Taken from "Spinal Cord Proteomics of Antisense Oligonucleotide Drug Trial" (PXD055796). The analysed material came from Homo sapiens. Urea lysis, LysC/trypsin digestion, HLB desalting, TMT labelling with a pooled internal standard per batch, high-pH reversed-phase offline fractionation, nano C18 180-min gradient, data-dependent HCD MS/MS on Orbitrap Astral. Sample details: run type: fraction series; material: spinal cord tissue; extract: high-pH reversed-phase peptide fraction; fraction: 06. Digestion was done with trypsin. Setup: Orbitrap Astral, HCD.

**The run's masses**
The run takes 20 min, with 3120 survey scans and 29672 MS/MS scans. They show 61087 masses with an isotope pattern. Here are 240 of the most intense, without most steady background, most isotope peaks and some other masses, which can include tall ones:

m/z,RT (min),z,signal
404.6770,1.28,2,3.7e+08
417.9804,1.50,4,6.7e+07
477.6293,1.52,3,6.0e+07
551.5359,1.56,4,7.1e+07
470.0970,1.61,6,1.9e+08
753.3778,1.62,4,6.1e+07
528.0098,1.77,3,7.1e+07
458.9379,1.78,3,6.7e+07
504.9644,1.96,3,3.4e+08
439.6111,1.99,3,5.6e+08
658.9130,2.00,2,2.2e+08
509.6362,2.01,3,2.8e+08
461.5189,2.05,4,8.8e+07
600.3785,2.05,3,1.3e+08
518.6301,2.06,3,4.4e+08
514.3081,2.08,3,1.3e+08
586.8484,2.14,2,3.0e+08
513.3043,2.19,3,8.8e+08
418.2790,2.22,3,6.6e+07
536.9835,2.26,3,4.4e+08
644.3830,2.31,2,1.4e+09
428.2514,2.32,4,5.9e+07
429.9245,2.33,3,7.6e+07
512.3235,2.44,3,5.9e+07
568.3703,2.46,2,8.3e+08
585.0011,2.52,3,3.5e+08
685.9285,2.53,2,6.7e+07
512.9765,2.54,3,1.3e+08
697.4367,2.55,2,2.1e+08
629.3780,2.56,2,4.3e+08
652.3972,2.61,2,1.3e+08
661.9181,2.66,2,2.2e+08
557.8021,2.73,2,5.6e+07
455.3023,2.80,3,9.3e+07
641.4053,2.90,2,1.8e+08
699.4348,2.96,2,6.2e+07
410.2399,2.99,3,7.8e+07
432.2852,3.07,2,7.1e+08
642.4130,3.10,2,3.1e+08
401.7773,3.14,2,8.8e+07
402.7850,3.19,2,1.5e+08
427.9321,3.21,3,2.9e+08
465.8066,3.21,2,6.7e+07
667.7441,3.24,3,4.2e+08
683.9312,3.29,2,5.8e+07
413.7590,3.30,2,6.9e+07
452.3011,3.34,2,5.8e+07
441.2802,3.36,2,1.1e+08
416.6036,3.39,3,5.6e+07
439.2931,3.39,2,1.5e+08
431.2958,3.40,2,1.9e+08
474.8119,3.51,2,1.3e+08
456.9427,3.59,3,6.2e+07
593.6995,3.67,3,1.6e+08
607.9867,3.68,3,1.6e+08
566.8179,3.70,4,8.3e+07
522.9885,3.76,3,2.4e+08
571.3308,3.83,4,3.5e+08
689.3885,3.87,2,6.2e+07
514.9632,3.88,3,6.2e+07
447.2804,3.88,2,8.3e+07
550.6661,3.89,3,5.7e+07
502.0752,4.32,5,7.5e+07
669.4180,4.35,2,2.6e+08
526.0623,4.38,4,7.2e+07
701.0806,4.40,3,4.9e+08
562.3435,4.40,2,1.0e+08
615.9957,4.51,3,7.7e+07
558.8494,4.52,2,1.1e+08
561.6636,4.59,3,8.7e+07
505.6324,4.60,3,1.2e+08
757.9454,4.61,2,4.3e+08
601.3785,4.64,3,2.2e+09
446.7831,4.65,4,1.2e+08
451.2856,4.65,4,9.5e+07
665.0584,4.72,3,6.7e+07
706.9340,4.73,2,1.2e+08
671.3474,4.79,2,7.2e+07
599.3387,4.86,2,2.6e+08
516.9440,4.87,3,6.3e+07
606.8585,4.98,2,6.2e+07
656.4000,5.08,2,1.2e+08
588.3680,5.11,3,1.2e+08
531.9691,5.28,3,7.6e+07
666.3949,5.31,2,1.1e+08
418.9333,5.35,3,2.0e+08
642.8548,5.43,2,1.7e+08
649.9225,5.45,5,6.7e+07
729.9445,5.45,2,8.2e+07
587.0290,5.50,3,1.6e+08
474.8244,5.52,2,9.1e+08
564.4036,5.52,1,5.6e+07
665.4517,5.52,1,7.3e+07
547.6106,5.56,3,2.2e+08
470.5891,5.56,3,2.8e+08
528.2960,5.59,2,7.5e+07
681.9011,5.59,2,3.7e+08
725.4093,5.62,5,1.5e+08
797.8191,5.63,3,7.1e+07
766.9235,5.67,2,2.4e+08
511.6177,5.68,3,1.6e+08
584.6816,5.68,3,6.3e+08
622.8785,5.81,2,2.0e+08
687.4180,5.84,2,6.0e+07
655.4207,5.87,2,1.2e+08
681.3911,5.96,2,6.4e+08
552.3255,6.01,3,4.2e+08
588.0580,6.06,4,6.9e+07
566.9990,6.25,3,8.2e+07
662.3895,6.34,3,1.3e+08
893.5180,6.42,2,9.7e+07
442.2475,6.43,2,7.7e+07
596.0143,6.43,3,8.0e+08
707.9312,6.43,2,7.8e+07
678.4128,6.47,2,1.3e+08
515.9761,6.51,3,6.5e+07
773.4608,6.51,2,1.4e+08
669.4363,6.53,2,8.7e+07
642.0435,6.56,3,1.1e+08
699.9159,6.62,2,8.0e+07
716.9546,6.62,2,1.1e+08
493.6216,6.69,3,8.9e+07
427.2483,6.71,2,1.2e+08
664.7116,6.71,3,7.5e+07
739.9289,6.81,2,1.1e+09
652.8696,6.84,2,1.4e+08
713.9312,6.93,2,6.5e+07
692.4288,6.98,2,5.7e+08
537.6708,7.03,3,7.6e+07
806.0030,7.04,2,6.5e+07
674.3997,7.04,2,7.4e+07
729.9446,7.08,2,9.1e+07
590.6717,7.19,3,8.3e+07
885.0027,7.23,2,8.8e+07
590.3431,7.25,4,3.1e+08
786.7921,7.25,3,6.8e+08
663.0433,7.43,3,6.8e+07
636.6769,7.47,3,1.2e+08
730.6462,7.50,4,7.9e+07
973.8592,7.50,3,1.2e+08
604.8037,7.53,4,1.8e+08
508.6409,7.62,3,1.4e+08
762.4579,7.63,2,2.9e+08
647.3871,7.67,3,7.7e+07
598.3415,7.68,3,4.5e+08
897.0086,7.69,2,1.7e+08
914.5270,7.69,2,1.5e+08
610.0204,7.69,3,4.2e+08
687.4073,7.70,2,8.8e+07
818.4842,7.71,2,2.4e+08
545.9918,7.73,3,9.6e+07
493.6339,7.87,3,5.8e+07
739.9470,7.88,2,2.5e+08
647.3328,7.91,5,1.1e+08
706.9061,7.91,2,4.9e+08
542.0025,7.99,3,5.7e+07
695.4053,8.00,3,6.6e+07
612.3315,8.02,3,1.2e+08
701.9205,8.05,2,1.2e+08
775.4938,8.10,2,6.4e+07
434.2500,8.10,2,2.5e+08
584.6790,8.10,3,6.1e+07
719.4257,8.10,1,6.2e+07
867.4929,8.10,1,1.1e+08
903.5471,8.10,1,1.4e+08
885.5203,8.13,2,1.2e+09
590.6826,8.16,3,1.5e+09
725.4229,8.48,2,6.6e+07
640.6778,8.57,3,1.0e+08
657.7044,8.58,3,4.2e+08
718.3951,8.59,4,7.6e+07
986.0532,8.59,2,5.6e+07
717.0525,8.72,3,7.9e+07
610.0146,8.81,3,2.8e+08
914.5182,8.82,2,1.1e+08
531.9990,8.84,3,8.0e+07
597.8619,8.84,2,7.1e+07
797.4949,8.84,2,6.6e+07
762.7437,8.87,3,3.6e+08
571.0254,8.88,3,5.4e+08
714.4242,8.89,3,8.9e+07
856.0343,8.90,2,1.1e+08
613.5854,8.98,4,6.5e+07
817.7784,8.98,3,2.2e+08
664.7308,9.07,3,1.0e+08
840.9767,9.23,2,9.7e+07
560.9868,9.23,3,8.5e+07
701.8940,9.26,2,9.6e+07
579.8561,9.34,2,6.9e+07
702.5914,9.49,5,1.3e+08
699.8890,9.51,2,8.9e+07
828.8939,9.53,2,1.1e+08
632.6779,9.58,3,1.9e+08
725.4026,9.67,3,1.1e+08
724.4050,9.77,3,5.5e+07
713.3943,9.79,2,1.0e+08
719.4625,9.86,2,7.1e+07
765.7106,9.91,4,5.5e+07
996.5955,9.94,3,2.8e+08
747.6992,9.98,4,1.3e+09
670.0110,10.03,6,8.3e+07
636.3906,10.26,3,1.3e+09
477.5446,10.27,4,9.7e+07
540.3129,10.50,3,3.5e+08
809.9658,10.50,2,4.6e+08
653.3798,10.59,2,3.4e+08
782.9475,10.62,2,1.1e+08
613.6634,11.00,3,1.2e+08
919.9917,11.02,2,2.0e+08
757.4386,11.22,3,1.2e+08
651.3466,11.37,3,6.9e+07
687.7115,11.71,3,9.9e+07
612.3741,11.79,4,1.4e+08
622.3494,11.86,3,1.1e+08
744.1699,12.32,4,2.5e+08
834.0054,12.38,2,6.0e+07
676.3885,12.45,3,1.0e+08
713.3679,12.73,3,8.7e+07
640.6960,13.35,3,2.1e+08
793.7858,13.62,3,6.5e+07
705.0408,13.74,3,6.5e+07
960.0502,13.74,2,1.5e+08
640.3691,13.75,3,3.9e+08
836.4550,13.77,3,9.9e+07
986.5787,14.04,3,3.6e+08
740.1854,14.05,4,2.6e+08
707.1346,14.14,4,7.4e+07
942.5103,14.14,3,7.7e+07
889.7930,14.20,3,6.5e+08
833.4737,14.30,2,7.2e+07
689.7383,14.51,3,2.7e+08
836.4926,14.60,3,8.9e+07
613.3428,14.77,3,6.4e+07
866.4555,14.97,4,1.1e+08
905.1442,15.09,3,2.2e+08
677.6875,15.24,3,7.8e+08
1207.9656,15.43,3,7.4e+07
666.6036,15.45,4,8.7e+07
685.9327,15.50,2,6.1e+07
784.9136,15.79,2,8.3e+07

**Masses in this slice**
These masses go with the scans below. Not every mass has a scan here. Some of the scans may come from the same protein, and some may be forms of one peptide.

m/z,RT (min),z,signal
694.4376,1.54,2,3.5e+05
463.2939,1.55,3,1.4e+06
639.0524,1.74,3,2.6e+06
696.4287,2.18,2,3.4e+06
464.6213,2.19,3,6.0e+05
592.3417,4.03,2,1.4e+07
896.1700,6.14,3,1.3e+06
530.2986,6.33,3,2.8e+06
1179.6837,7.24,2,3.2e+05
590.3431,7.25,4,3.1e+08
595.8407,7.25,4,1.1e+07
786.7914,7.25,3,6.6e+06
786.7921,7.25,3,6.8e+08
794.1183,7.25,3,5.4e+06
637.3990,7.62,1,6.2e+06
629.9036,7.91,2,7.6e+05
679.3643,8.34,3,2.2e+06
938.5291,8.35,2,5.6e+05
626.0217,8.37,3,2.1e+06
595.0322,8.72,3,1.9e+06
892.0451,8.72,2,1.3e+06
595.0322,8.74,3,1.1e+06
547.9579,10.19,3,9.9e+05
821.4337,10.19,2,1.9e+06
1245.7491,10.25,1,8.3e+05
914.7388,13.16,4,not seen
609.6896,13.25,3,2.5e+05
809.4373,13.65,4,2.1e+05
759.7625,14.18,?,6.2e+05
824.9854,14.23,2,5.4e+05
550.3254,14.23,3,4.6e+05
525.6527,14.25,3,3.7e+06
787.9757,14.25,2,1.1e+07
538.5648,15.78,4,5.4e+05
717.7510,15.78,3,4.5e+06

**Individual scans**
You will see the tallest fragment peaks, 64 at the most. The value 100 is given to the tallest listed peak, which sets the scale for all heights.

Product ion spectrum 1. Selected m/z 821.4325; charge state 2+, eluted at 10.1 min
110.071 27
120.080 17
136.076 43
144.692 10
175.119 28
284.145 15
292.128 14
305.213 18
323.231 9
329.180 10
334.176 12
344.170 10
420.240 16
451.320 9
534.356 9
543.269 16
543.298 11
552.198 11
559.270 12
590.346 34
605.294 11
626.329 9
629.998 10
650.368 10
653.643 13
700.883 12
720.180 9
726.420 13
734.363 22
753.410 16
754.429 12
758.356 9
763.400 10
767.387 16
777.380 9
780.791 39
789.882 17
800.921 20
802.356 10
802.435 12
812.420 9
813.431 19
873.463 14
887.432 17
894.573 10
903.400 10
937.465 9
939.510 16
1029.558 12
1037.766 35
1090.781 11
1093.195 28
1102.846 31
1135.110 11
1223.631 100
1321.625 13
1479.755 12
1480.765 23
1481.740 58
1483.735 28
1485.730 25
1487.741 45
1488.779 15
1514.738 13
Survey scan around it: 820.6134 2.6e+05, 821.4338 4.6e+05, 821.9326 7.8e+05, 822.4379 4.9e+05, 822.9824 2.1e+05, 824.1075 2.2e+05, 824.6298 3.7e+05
Annotated peaks: 175.119 y1, 420.240 b1, 590.346 b3, 753.410 b4, 1029.558 b6, 120.080 immonium F, 136.076 immonium Y, 305.213 whole tag
Sequences that fit:
1) [TMTpro]-DLGYIYFYQR - 0.90

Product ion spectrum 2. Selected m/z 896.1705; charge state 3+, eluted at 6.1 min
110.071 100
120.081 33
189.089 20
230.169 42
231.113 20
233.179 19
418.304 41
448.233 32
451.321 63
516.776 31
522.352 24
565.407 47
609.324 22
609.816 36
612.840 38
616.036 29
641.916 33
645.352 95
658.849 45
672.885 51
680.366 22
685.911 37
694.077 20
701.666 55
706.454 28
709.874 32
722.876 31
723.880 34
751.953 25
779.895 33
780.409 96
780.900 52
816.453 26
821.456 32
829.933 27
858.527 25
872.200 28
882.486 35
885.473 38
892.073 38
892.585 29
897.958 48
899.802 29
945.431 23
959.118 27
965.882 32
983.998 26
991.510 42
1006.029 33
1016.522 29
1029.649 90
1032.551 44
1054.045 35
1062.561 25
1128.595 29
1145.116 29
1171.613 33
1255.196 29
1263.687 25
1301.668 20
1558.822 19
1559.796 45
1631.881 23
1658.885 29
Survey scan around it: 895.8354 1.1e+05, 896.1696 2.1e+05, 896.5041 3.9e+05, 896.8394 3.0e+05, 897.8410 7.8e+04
Annotated peaks: 451.321 y1, 892.585 y6, 1029.649 y7, 685.911 y11++, 418.304 b1, 1032.551 b6, 516.776 b6++, 609.324 b8++, 658.849 b9++, 722.876 b11++, 1558.822 b12, 779.895 b12++, 897.958 b14++, 110.071 immonium H
Sequences that fit:
1) [TMTpro]-IMRPDDANVAGNVHGGTILK[TMTpro] - 0.90

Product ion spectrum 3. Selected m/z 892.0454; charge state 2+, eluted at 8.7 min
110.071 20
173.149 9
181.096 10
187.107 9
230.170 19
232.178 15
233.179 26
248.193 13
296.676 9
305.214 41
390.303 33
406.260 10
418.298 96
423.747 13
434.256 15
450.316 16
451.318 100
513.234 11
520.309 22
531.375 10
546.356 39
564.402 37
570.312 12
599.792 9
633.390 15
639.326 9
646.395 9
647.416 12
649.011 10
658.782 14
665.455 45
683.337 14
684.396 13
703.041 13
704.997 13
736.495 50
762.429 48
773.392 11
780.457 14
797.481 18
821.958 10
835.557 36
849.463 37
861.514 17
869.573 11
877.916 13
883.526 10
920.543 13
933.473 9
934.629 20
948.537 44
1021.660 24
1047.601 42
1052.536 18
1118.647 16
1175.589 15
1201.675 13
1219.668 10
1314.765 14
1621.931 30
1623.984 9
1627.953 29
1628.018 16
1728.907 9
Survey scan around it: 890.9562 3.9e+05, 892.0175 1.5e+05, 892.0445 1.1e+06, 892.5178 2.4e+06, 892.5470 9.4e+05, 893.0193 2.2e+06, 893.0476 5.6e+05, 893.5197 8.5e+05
Annotated peaks: 451.318 y1, 564.402 y2, 665.455 y3, 736.495 y4, 835.557 y5, 934.629 y6, 1021.660 y7, 418.298 b1, 546.356 b2, 647.416 b3, 762.429 b4, 849.463 b5, 948.537 b6, 1047.601 b7, 1118.647 b8, 1219.668 b9, 1201.675 b9-H2O, 1314.765 b10-H2O, 390.303 a1, 920.543 a6, 883.526 precursor-NH3++, 187.107 internal-SV, 305.214 whole tag
Sequences that fit:
1) [TMTpro]-IQTDSVVATLK[TMTpro] - 0.99

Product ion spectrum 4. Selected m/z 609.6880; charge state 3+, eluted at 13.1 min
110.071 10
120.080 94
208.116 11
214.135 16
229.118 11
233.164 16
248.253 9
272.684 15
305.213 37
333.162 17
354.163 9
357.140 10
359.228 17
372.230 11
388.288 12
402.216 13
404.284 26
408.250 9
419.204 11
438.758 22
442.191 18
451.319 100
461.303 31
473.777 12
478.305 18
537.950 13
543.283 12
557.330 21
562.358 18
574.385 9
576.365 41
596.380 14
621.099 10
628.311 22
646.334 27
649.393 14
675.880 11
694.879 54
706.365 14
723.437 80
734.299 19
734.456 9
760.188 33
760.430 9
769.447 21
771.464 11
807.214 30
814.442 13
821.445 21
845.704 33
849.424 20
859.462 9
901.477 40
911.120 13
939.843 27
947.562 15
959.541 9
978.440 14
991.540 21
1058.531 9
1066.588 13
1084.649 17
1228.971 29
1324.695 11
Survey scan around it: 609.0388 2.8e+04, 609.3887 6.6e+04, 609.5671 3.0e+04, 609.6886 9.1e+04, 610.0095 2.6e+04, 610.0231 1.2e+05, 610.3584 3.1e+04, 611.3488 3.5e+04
Annotated peaks: 451.319 y1, 438.758 y5++, 991.540 y6, 404.284 b1, 576.365 b3, 723.437 b4, 1066.588 b7, 562.358 y2-NH3, 120.080 immonium F, 305.213 whole tag
Sequences that fit:
1) [TMTpro]-VTAFLDDLS[Dehydrated]QK[TMTpro] - 0.65
2) [TMTpro]-VTAFLDD[Dehydrated]LSQK[TMTpro] - 0.10
3) [TMTpro]-VTAFLD[Dehydrated]DLSQK[TMTpro] - 0.10

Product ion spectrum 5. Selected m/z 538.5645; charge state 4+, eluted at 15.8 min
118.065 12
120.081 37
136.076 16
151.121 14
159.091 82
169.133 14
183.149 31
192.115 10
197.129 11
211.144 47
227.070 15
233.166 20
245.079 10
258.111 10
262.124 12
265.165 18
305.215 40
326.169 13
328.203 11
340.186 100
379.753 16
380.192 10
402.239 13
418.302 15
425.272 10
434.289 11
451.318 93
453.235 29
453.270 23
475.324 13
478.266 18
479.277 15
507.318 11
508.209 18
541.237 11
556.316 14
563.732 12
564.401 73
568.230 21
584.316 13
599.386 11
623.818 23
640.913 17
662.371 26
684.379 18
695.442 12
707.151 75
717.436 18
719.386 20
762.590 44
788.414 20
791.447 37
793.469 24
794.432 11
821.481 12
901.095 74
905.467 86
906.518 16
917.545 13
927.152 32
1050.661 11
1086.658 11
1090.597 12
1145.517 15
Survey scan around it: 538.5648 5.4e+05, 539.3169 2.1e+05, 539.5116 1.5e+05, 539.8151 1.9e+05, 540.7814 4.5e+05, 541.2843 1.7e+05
Annotated peaks: 451.318 y1, 564.401 y2, 695.442 y3, 1050.661 y6, 418.302 b1, 662.371 b3, 719.386 b4, 905.467 b5, 434.289 y1-NH3, 340.186 internal-PLE, 453.270 internal-PLEI, 159.091 immonium W, 305.215 whole tag
Sequences that fit:
1) [TMTpro]-LDEGWVPLEIMIK[TMTpro] - 0.99

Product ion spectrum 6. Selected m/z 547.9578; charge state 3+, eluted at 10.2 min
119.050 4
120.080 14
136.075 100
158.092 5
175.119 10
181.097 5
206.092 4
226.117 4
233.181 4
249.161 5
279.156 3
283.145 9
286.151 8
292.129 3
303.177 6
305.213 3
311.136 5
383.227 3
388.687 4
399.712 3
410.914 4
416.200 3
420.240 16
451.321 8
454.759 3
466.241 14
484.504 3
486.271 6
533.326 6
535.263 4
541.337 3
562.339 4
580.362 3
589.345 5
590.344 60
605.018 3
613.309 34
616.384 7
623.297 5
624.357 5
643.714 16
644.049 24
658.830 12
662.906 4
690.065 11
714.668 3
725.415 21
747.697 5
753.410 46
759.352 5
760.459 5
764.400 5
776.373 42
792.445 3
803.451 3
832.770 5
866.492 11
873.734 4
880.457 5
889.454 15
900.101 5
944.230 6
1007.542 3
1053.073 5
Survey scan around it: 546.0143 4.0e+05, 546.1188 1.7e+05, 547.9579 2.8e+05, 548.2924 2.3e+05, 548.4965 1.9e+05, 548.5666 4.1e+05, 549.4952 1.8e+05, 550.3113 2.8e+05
The same neutral mass as scan 1, at another charge and at about the same time. The peaks in common include that scan's b1, b3, b4 and y1.
Annotated peaks: 175.119 y1, 303.177 y2, 466.241 y3, 613.309 y4, 776.373 y5, 388.687 y5++, 889.454 y6, 420.240 b1, 533.326 b2, 590.344 b3, 753.410 b4, 866.492 b5, 158.092 y1-NH3, 286.151 y2-NH3, 759.352 y5-NH3, 725.415 a4, 283.145 internal-YF-CO, 292.129 internal-YQ, 311.136 internal-YF, 120.080 immonium F, 136.075 immonium Y, 305.213 whole tag
Sequences that fit:
1) [TMTpro]-DLGYIYFYQR - 0.99

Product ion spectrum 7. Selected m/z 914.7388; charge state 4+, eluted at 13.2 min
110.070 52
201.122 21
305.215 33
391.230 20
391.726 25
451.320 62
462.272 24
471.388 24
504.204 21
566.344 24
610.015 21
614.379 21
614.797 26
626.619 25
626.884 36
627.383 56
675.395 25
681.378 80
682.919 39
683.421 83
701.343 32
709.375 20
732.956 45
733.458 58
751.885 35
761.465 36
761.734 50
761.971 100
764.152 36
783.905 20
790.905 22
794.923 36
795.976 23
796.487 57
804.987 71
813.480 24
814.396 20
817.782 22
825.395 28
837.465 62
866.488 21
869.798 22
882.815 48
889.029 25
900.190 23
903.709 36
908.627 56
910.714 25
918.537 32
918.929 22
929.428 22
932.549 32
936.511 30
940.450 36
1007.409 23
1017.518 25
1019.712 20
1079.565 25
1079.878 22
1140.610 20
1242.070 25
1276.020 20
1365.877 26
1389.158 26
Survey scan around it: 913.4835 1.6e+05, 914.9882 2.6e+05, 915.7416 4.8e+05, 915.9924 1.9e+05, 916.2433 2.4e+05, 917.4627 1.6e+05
Annotated peaks: 451.320 y1, 566.344 y2, 681.378 y3, 837.465 y5, 626.884 b5++, 683.421 b6++, 732.956 b7++, 761.465 b8++, 804.987 b9++, 889.029 b11++, 932.549 b12++, 795.976 b9-H2O++, 796.487 b9-NH3++, 305.215 whole tag, 627.383 b5++ M+1, 733.458 b7++ M+1, 761.971 b8++ M+1
Sequences that fit:
1) [TMTpro]-C[Carbamidomethyl]K[TMTpro]LELLVGSPASC[Carbamidomethyl]M[Oxidation]ELELYGVDDK[TMTpro] isolated at M+1 - 0.90

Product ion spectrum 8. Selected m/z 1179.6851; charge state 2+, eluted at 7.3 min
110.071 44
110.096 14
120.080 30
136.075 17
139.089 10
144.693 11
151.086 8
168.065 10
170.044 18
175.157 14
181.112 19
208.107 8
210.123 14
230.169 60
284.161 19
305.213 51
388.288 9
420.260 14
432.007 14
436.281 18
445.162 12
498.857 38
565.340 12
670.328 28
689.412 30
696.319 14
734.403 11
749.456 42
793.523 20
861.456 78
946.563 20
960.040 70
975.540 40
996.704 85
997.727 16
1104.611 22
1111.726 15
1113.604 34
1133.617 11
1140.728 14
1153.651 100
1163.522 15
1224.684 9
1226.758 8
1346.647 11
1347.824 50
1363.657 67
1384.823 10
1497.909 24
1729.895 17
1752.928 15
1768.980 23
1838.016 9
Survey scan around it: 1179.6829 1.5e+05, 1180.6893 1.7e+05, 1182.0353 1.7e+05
Annotated peaks: 996.704 y3, 1111.726 y4, 1226.758 y5, 1384.823 y7, 1497.909 y8, 749.456 y8++, 861.456 b4, 305.213 whole tag
Sequences that fit:
1) [TMTpro]-NQWQLSADDLK[TMTpro]K[TMTpro] - 0.90

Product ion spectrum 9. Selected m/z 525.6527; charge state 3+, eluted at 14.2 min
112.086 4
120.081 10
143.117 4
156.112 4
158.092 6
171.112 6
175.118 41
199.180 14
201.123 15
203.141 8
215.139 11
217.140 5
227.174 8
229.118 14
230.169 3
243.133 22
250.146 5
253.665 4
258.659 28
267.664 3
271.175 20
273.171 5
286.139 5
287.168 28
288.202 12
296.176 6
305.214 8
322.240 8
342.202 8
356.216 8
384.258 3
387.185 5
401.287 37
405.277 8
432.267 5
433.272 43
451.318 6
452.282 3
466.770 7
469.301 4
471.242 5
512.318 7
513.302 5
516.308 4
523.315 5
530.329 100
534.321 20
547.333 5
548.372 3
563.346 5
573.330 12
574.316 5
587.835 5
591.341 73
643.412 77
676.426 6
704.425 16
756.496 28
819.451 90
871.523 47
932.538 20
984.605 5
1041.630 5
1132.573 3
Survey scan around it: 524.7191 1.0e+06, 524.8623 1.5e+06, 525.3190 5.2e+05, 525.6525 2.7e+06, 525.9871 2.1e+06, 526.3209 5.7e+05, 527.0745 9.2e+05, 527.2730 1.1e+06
Annotated peaks: 175.118 y1, 288.202 y2, 401.287 y3, 530.329 y4, 643.412 y5, 756.496 y6, 871.523 y7, 984.605 y8, 1041.630 y9, 433.272 b1, 534.321 b2, 591.341 b3, 704.425 b4, 819.451 b5, 932.538 b6, 158.092 y1-NH3, 271.175 y2-NH3, 384.258 y3-NH3, 512.318 y4-H2O, 513.302 y4-NH3, 516.308 b2-H2O, 573.330 b3-H2O, 574.316 b3-NH3, 405.277 a1, 563.346 a3, 676.426 a4, 143.117 internal-GL-CO, 171.112 internal-GL, 199.180 internal-LL-CO, 201.123 internal-LD-CO, 215.139 internal-LE-CO, 227.174 internal-LL, 229.118 internal-LD, 243.133 internal-LE, 286.139 internal-GLD, 342.202 internal-LDL, 356.216 internal-LLE, 387.185 internal-TGLD, 469.301 internal-LLEI, 471.242 internal-DLLE, 112.086 immonium R-NH3, 305.214 whole tag
Sequences that fit:
1) [TMTpro]-QTGLDLLEILR - 0.99

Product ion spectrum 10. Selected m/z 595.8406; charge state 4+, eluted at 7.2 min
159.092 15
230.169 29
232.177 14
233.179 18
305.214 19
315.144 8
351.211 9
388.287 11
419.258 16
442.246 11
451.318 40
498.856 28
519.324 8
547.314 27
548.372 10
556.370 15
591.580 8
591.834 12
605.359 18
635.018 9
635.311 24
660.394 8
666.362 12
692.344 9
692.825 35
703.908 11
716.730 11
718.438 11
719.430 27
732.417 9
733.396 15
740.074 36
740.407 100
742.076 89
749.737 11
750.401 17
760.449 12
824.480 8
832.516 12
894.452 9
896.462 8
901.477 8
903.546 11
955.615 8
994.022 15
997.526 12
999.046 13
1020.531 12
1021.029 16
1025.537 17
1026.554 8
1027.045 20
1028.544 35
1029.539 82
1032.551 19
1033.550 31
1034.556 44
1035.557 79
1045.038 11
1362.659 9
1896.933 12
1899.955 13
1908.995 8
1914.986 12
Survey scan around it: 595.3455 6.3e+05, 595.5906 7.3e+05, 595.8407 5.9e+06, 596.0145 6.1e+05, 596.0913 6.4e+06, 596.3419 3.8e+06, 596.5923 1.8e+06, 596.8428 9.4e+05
Annotated peaks: 451.318 y1, 498.856 y3++, 556.370 y4++, 660.394 y6++, 703.908 y7++, 760.449 y8++, 824.480 y9++, 419.258 b1, 547.314 b2, 733.396 b3, 519.324 a2, 591.580 precursor-NH3++++, 159.092 immonium W, 305.214 whole tag, 591.834 precursor-NH3++++ M+1
Sequences that fit:
1) [TMTpro]-NQWQLSADDLK[TMTpro]K[TMTpro] and a sodium ion in place of a proton (+21.982 Da), position not fixed by the fragments - 0.90

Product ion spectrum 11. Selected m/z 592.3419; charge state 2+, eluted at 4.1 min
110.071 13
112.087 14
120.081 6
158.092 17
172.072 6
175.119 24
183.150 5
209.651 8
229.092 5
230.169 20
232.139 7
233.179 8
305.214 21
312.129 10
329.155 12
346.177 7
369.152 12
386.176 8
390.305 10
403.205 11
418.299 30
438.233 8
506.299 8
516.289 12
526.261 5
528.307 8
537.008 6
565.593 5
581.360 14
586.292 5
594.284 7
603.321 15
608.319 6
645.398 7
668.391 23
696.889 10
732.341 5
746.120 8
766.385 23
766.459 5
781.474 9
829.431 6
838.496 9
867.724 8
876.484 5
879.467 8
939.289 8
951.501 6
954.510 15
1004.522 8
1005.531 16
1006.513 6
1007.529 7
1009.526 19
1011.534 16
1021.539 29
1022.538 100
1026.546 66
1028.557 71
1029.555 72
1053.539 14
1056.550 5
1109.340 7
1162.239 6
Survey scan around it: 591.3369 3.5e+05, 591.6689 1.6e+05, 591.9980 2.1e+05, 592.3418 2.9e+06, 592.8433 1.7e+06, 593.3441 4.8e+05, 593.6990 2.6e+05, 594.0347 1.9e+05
Annotated peaks: 175.119 y1, 232.139 y2, 346.177 y3, 403.205 y4, 516.289 y5, 603.321 y6, 766.385 y7, 418.299 b1, 581.360 b2, 668.391 b3, 781.474 b4, 838.496 b5, 158.092 y1-NH3, 329.155 y3-NH3, 386.176 y4-NH3, 586.292 y6-NH3, 390.305 a1, 229.092 internal-GNG, 112.087 immonium R-NH3, 305.214 whole tag
Sequences that fit:
1) [TMTpro]-LYSLGNGR - 0.99

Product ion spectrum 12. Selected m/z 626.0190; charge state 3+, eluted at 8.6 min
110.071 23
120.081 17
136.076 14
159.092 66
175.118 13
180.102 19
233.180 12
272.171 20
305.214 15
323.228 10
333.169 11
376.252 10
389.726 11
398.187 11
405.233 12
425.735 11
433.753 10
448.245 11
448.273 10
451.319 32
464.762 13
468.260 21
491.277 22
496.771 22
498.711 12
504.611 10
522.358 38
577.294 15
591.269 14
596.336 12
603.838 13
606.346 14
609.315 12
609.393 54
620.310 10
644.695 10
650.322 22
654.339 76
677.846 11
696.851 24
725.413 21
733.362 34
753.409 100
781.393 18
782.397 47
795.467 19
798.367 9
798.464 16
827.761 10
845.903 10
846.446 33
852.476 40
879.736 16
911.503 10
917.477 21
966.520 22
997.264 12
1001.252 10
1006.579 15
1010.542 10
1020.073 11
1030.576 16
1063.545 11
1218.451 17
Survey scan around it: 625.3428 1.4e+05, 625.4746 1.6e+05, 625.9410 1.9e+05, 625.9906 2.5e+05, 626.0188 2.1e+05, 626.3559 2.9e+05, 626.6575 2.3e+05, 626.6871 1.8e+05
Annotated peaks: 451.319 y1, 522.358 y2, 609.393 y3, 795.467 y4, 433.753 y5++, 376.252 b1, 491.277 b2, 654.339 b3, 753.409 b4, 852.476 b5, 1010.542 b7, 389.726 y4-NH3++, 725.413 a4, 136.076 immonium Y, 159.092 immonium W, 305.214 whole tag
Sequences that fit:
1) [TMTpro]-ADYVVTGAWSAK[TMTpro] - 0.99

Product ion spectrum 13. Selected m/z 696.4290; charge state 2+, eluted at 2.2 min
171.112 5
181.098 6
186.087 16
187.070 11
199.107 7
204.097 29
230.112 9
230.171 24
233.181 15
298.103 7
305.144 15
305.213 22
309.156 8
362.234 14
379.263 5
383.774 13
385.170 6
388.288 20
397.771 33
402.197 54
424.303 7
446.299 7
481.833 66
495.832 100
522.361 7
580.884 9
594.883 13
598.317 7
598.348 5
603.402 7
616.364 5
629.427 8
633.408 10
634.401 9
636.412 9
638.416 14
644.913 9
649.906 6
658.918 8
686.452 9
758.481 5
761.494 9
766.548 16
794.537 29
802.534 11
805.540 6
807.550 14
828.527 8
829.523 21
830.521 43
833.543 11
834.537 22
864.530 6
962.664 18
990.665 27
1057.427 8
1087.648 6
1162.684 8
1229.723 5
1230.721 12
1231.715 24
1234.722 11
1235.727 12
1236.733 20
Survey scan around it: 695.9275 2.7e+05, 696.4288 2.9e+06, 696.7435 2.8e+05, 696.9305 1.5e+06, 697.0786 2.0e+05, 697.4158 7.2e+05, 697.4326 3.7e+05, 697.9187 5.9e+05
Annotated peaks: 204.097 y2, 305.144 y3, 402.197 y4, 598.317 y6, 362.234 b1, 794.537 b2, 990.665 b4, 495.832 b4++, 594.883 b6++, 658.918 b7++, 186.087 y2-H2O, 187.070 y2-NH3, 385.170 y4-NH3, 649.906 b7-H2O++, 766.548 a2, 962.664 a4, 629.427 internal-K[TMTpro]PV, 305.213 whole tag
Sequences that fit:
1) [TMTpro]-GK[TMTpro]PVPTQG - 0.99

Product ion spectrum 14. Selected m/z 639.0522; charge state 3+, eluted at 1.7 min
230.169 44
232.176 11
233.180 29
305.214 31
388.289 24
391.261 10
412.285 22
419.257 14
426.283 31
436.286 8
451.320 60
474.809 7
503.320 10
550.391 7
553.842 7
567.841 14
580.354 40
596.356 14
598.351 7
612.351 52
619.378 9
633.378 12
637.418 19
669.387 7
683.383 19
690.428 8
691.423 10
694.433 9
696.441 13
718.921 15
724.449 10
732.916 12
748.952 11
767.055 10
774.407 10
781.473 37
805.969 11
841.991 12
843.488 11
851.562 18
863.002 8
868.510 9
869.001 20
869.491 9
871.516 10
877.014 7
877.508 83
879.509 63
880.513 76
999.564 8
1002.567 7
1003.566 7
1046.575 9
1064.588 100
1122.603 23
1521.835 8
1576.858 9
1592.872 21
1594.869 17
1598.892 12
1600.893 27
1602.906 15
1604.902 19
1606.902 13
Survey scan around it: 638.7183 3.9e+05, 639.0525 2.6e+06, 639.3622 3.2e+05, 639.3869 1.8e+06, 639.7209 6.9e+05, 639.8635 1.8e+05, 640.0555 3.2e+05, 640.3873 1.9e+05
Annotated peaks: 451.320 y1, 550.391 y2, 637.418 y3, 724.449 y4, 781.473 y5, 1064.588 y8, 748.952 y9++, 419.257 b1, 851.562 b2, 426.283 b2++, 474.809 b3++, 503.320 b4++, 567.841 b5++, 596.356 b6++, 683.383 b8++, 732.916 b9++, 1046.575 y8-H2O, 391.261 a1, 633.378 precursor-NH3+++, 305.214 whole tag
Sequences that fit:
1) [TMTpro]-NK[TMTpro]PGEGSSVK[TMTpro] - 0.99

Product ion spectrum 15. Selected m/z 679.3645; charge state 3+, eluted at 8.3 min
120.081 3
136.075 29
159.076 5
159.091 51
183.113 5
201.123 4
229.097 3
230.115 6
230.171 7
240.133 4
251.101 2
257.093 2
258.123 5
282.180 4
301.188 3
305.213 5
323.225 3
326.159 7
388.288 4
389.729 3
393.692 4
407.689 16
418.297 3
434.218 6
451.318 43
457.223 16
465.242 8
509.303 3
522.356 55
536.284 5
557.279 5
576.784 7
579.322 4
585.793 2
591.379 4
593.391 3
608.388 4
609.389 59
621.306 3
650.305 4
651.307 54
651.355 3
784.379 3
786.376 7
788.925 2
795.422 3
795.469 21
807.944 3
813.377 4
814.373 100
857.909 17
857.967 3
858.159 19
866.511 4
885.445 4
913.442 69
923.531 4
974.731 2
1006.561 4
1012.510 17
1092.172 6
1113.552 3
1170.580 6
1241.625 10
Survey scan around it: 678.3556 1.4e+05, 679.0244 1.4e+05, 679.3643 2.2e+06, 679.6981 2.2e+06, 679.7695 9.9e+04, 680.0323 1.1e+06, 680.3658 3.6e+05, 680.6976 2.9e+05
Relative to scan 12, the neutral mass is about 160.04 Da heavier. The peaks in common include scan 12's y1, y2, y3 and y4. Shifted by that mass: scan 12's b1 to 536.284 (b2 here), b2 to 651.307 (b3 here), b3 to 814.373 (b4 here), b4 to 913.442 (b5 here), b5 to 1012.510 (b6 here).
Annotated peaks: 451.318 y1, 522.356 y2, 609.389 y3, 795.469 y4, 866.511 y5, 923.531 y6, 465.242 b1, 536.284 b2, 651.307 b3, 814.373 b4, 913.442 b5, 1012.510 b6, 1113.552 b7, 1170.580 b8, 1241.625 b9, 591.379 y3-H2O, 389.729 y4-NH3++, 1006.561 y7-H2O, 786.376 a4, 885.445 a5, 159.076 internal-TG, 183.113 internal-VT-H2O, 201.123 internal-VT, 230.115 internal-TGA, 258.123 internal-AW, 136.075 immonium Y, 159.091 immonium W, 305.213 whole tag
Sequences that fit:
1) [TMTpro]-C[Carbamidomethyl]ADYVVTGAWSAK[TMTpro] - 0.99

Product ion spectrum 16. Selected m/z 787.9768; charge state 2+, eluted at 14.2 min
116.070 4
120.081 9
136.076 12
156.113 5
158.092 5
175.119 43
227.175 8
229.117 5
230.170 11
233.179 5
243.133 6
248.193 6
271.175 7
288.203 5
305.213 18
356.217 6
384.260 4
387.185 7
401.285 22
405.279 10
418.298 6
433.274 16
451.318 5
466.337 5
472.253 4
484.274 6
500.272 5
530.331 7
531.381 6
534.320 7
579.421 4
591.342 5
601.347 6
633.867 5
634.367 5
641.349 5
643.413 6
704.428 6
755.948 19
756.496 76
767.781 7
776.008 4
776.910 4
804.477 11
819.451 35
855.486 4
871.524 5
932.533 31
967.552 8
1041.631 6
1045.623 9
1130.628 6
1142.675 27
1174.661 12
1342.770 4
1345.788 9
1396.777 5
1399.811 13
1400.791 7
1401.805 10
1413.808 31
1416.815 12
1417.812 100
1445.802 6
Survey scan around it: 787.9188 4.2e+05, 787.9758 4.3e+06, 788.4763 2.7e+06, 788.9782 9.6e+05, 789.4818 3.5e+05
The same neutral mass as scan 9, in a different charge state and at about the same time. Recurring here: scan 9's y1, y2, y3, y4, y5, y6, y7 and y9.
Annotated peaks: 175.119 y1, 288.203 y2, 401.285 y3, 530.331 y4, 643.413 y5, 756.496 y6, 871.524 y7, 1041.631 y9, 1142.675 y10, 433.274 b1, 534.320 b2, 591.342 b3, 704.428 b4, 819.451 b5, 932.533 b6, 1045.623 b7, 1174.661 b8, 158.092 y1-NH3, 271.175 y2-NH3, 384.260 y3-NH3, 405.279 a1, 227.175 internal-LL, 229.117 internal-LD, 243.133 internal-LE, 356.217 internal-LLE, 387.185 internal-TGLD, 305.213 whole tag
Sequences that fit:
1) [TMTpro]-QTGLDLLEILR - 0.99

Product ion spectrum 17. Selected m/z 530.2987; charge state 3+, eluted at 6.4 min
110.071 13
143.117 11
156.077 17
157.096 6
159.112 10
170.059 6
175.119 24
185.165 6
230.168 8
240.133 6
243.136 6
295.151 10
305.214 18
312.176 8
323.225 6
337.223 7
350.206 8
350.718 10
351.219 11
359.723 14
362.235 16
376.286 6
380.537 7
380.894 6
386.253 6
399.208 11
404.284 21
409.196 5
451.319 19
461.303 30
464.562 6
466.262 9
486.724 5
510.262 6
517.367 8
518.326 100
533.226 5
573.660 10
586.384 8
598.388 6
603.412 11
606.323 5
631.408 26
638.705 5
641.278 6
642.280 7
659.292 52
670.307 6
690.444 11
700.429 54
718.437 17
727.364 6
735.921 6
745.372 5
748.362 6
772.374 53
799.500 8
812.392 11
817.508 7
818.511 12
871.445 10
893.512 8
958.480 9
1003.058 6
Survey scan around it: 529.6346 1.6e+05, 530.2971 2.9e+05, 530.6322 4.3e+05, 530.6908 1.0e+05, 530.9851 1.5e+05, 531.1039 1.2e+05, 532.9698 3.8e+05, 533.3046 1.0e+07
Annotated peaks: 175.119 y1, 312.176 y2, 399.208 y3, 659.292 y5, 772.374 y6, 871.445 y7, 958.480 y8, 362.235 b1, 461.303 b2, 518.326 b3, 631.408 b4, 718.437 b5, 817.508 b6, 295.151 y2-NH3, 641.278 y5-H2O, 700.429 b5-H2O, 799.500 b6-H2O, 603.412 a4, 690.444 a5, 157.096 internal-VG, 110.071 immonium H, 305.214 whole tag
Sequences that fit:
1) [TMTpro]-GVGISVLEMSHR - 0.99

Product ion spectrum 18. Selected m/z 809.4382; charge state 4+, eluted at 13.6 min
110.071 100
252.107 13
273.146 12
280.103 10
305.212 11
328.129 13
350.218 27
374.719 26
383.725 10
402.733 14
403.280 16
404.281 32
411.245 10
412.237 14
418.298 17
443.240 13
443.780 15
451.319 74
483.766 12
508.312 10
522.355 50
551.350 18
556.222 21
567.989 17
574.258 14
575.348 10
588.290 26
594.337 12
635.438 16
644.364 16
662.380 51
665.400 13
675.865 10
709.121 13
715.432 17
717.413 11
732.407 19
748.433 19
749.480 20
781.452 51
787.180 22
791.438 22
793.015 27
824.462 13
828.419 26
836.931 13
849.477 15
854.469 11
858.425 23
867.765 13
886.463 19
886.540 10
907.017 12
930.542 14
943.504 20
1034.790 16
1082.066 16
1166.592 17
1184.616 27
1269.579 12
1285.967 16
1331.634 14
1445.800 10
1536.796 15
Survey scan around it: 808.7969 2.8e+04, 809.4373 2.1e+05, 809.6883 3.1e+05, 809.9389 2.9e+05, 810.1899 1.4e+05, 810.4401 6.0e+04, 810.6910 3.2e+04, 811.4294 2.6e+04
Annotated peaks: 451.319 y1, 522.355 y2, 635.438 y3, 749.480 y4, 886.540 y5, 443.780 y5++, 594.337 y8++, 675.865 y9++, 732.407 y10++, 907.017 y13++, 1184.616 y18++, 404.281 b1, 551.350 b2, 665.400 b3, 836.931 b12++, 886.463 b13++, 1445.800 y10-H2O, 748.433 b4-H2O, 849.477 b5-H2O, 828.419 b12-NH3++, 1166.592 b18-NH3++, 252.107 internal-HN, 350.218 internal-LHV, 556.222 internal-PDDLD, 110.071 immonium H, 305.212 whole tag
Sequences that fit:
1) [TMTpro]-VFNTTPDDLDLHVIYDVSHNIAK[TMTpro] - 0.99

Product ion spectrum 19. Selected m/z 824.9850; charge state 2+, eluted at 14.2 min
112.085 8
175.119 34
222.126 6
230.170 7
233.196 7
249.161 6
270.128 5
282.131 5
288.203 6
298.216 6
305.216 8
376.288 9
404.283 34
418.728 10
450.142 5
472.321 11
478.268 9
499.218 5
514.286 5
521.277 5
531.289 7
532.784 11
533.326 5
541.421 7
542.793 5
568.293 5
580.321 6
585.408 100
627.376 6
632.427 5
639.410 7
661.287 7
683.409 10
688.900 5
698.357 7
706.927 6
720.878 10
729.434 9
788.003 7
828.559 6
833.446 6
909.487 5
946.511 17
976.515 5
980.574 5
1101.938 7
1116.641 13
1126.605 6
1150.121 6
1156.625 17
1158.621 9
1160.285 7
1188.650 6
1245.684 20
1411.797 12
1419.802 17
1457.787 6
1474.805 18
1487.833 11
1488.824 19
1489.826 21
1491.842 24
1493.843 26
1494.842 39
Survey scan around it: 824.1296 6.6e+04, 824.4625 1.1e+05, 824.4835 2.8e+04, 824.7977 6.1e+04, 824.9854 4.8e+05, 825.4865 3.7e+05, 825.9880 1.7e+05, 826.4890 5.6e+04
Annotated peaks: 175.119 y1, 288.203 y2, 472.321 y4, 585.408 y5, 1116.641 y10, 1245.684 y11, 404.283 b1, 533.326 b2, 683.409 y6-NH3, 376.288 a1, 112.085 immonium R-NH3, 305.216 whole tag
Sequences that fit:
1) [TMTpro]-VEAMTLDLALLR - 0.99

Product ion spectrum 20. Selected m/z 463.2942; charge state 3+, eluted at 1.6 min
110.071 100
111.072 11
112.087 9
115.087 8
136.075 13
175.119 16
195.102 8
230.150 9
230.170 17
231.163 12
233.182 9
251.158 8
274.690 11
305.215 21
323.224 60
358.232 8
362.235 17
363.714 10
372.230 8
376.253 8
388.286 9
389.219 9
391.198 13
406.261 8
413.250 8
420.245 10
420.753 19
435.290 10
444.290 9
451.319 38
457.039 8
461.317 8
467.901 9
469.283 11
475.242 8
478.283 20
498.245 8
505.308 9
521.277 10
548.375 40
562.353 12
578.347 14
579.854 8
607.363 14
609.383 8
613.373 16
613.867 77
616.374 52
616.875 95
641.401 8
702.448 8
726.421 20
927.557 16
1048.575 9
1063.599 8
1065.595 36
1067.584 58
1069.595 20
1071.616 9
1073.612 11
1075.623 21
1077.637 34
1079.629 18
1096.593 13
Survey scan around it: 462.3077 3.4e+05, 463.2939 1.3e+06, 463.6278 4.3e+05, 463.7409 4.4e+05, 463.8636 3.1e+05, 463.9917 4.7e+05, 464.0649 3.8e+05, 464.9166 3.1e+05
Annotated peaks: 451.319 y1, 548.375 y2, 274.690 y2++, 702.448 y4, 927.557 y7, 461.317 b1, 231.163 b1++, 372.230 b5++, 420.753 b6++, 469.283 b7++, 726.421 b5-NH3, 363.714 b5-NH3++, 112.087 immonium R-NH3, 305.215 whole tag
Sequences that fit:
1) [TMTpro]-RPGAGPPK[TMTpro] - 0.95

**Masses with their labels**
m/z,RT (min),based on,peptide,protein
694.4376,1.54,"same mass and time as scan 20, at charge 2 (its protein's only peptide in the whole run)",[TMTpro]-RPGAGPPK[TMTpro],MAPK8IP1 (rests on one peptide)
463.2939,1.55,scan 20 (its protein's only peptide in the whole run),[TMTpro]-RPGAGPPK[TMTpro],MAPK8IP1 (rests on one peptide)
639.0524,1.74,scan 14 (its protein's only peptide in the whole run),[TMTpro]-NK[TMTpro]PGEGSSVK[TMTpro],AKAP7 (rests on one peptide)
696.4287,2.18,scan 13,[TMTpro]-GK[TMTpro]PVPTQG,CNP
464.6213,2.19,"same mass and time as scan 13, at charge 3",[TMTpro]-GK[TMTpro]PVPTQG,CNP
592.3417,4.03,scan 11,[TMTpro]-LYSLGNGR,CNP
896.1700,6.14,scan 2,[TMTpro]-IMRPDDANVAGNVHGGTILK[TMTpro],ACOT7
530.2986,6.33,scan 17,[TMTpro]-GVGISVLEMSHR,PSAT1
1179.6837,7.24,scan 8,[TMTpro]-NQWQLSADDLK[TMTpro]K[TMTpro],CNP
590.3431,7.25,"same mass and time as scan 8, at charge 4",[TMTpro]-NQWQLSADDLK[TMTpro]K[TMTpro],CNP
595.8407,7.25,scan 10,"[TMTpro]-NQWQLSADDLK[TMTpro]K[TMTpro] plus a sodium ion in place of a proton (+21.982 Da), site not determined",CNP
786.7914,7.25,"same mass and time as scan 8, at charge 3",[TMTpro]-NQWQLSADDLK[TMTpro]K[TMTpro],CNP
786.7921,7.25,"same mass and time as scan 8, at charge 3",[TMTpro]-NQWQLSADDLK[TMTpro]K[TMTpro],CNP
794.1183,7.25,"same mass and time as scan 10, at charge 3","[TMTpro]-NQWQLSADDLK[TMTpro]K[TMTpro], carrying a sodium ion in place of a proton (+21.982 Da) at an undetermined site",CNP
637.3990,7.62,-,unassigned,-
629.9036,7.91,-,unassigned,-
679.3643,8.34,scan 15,[TMTpro]-C[Carbamidomethyl]ADYVVTGAWSAK[TMTpro],PSAT1
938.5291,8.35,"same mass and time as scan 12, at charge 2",[TMTpro]-ADYVVTGAWSAK[TMTpro],PSAT1
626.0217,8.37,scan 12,[TMTpro]-ADYVVTGAWSAK[TMTpro],PSAT1
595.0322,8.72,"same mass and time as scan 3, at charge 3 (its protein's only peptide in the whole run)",[TMTpro]-IQTDSVVATLK[TMTpro],HMBS (rests on one peptide)
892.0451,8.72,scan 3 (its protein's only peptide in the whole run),[TMTpro]-IQTDSVVATLK[TMTpro],HMBS (rests on one peptide)
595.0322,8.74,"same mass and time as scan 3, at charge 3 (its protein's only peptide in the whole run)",[TMTpro]-IQTDSVVATLK[TMTpro],HMBS (rests on one peptide)
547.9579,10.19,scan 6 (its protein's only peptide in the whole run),[TMTpro]-DLGYIYFYQR,USP5 (rests on one peptide)
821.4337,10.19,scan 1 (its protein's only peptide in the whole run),[TMTpro]-DLGYIYFYQR,USP5 (rests on one peptide)
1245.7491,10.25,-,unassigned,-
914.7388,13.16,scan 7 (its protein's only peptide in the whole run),[TMTpro]-C[Carbamidomethyl]K[TMTpro]LELLVGSPASC[Carbamidomethyl]M[Oxidation]ELELYGVDDK[TMTpro] isolated at M+1,TBCB (rests on one peptide)
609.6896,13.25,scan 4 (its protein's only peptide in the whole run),[TMTpro]-VTAFLDDLS[Dehydrated]QK[TMTpro] (site uncertain),NLN (rests on one peptide)
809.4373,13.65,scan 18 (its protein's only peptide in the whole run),[TMTpro]-VFNTTPDDLDLHVIYDVSHNIAK[TMTpro],RTCB (rests on one peptide)
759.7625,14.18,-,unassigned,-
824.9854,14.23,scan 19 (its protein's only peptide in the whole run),[TMTpro]-VEAMTLDLALLR,WWOX (rests on one peptide)
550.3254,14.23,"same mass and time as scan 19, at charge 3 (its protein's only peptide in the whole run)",[TMTpro]-VEAMTLDLALLR,WWOX (rests on one peptide)
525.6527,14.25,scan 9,[TMTpro]-QTGLDLLEILR,CNP
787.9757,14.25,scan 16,[TMTpro]-QTGLDLLEILR,CNP
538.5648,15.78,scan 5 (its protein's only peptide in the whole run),[TMTpro]-LDEGWVPLEIMIK[TMTpro],SSB (rests on one peptide)
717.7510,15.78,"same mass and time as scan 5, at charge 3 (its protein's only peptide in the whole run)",[TMTpro]-LDEGWVPLEIMIK[TMTpro],SSB (rests on one peptide)

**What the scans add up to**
- Scans 8, 9, 10, 11, 13 and 16: 4 peptides of 2',3'-cyclic-nucleotide 3'-phosphodiesterase (CNP, P09543). These scans cover residues 165-176, 343-353, 372-379 and 401-408 of its 421 residues.
- Scans 12, 15 and 17: 3 peptides of Phosphoserine aminotransferase (PSAT1, Q9Y617). These scans cover residues 34-45 and 98-110 of its 370 residues.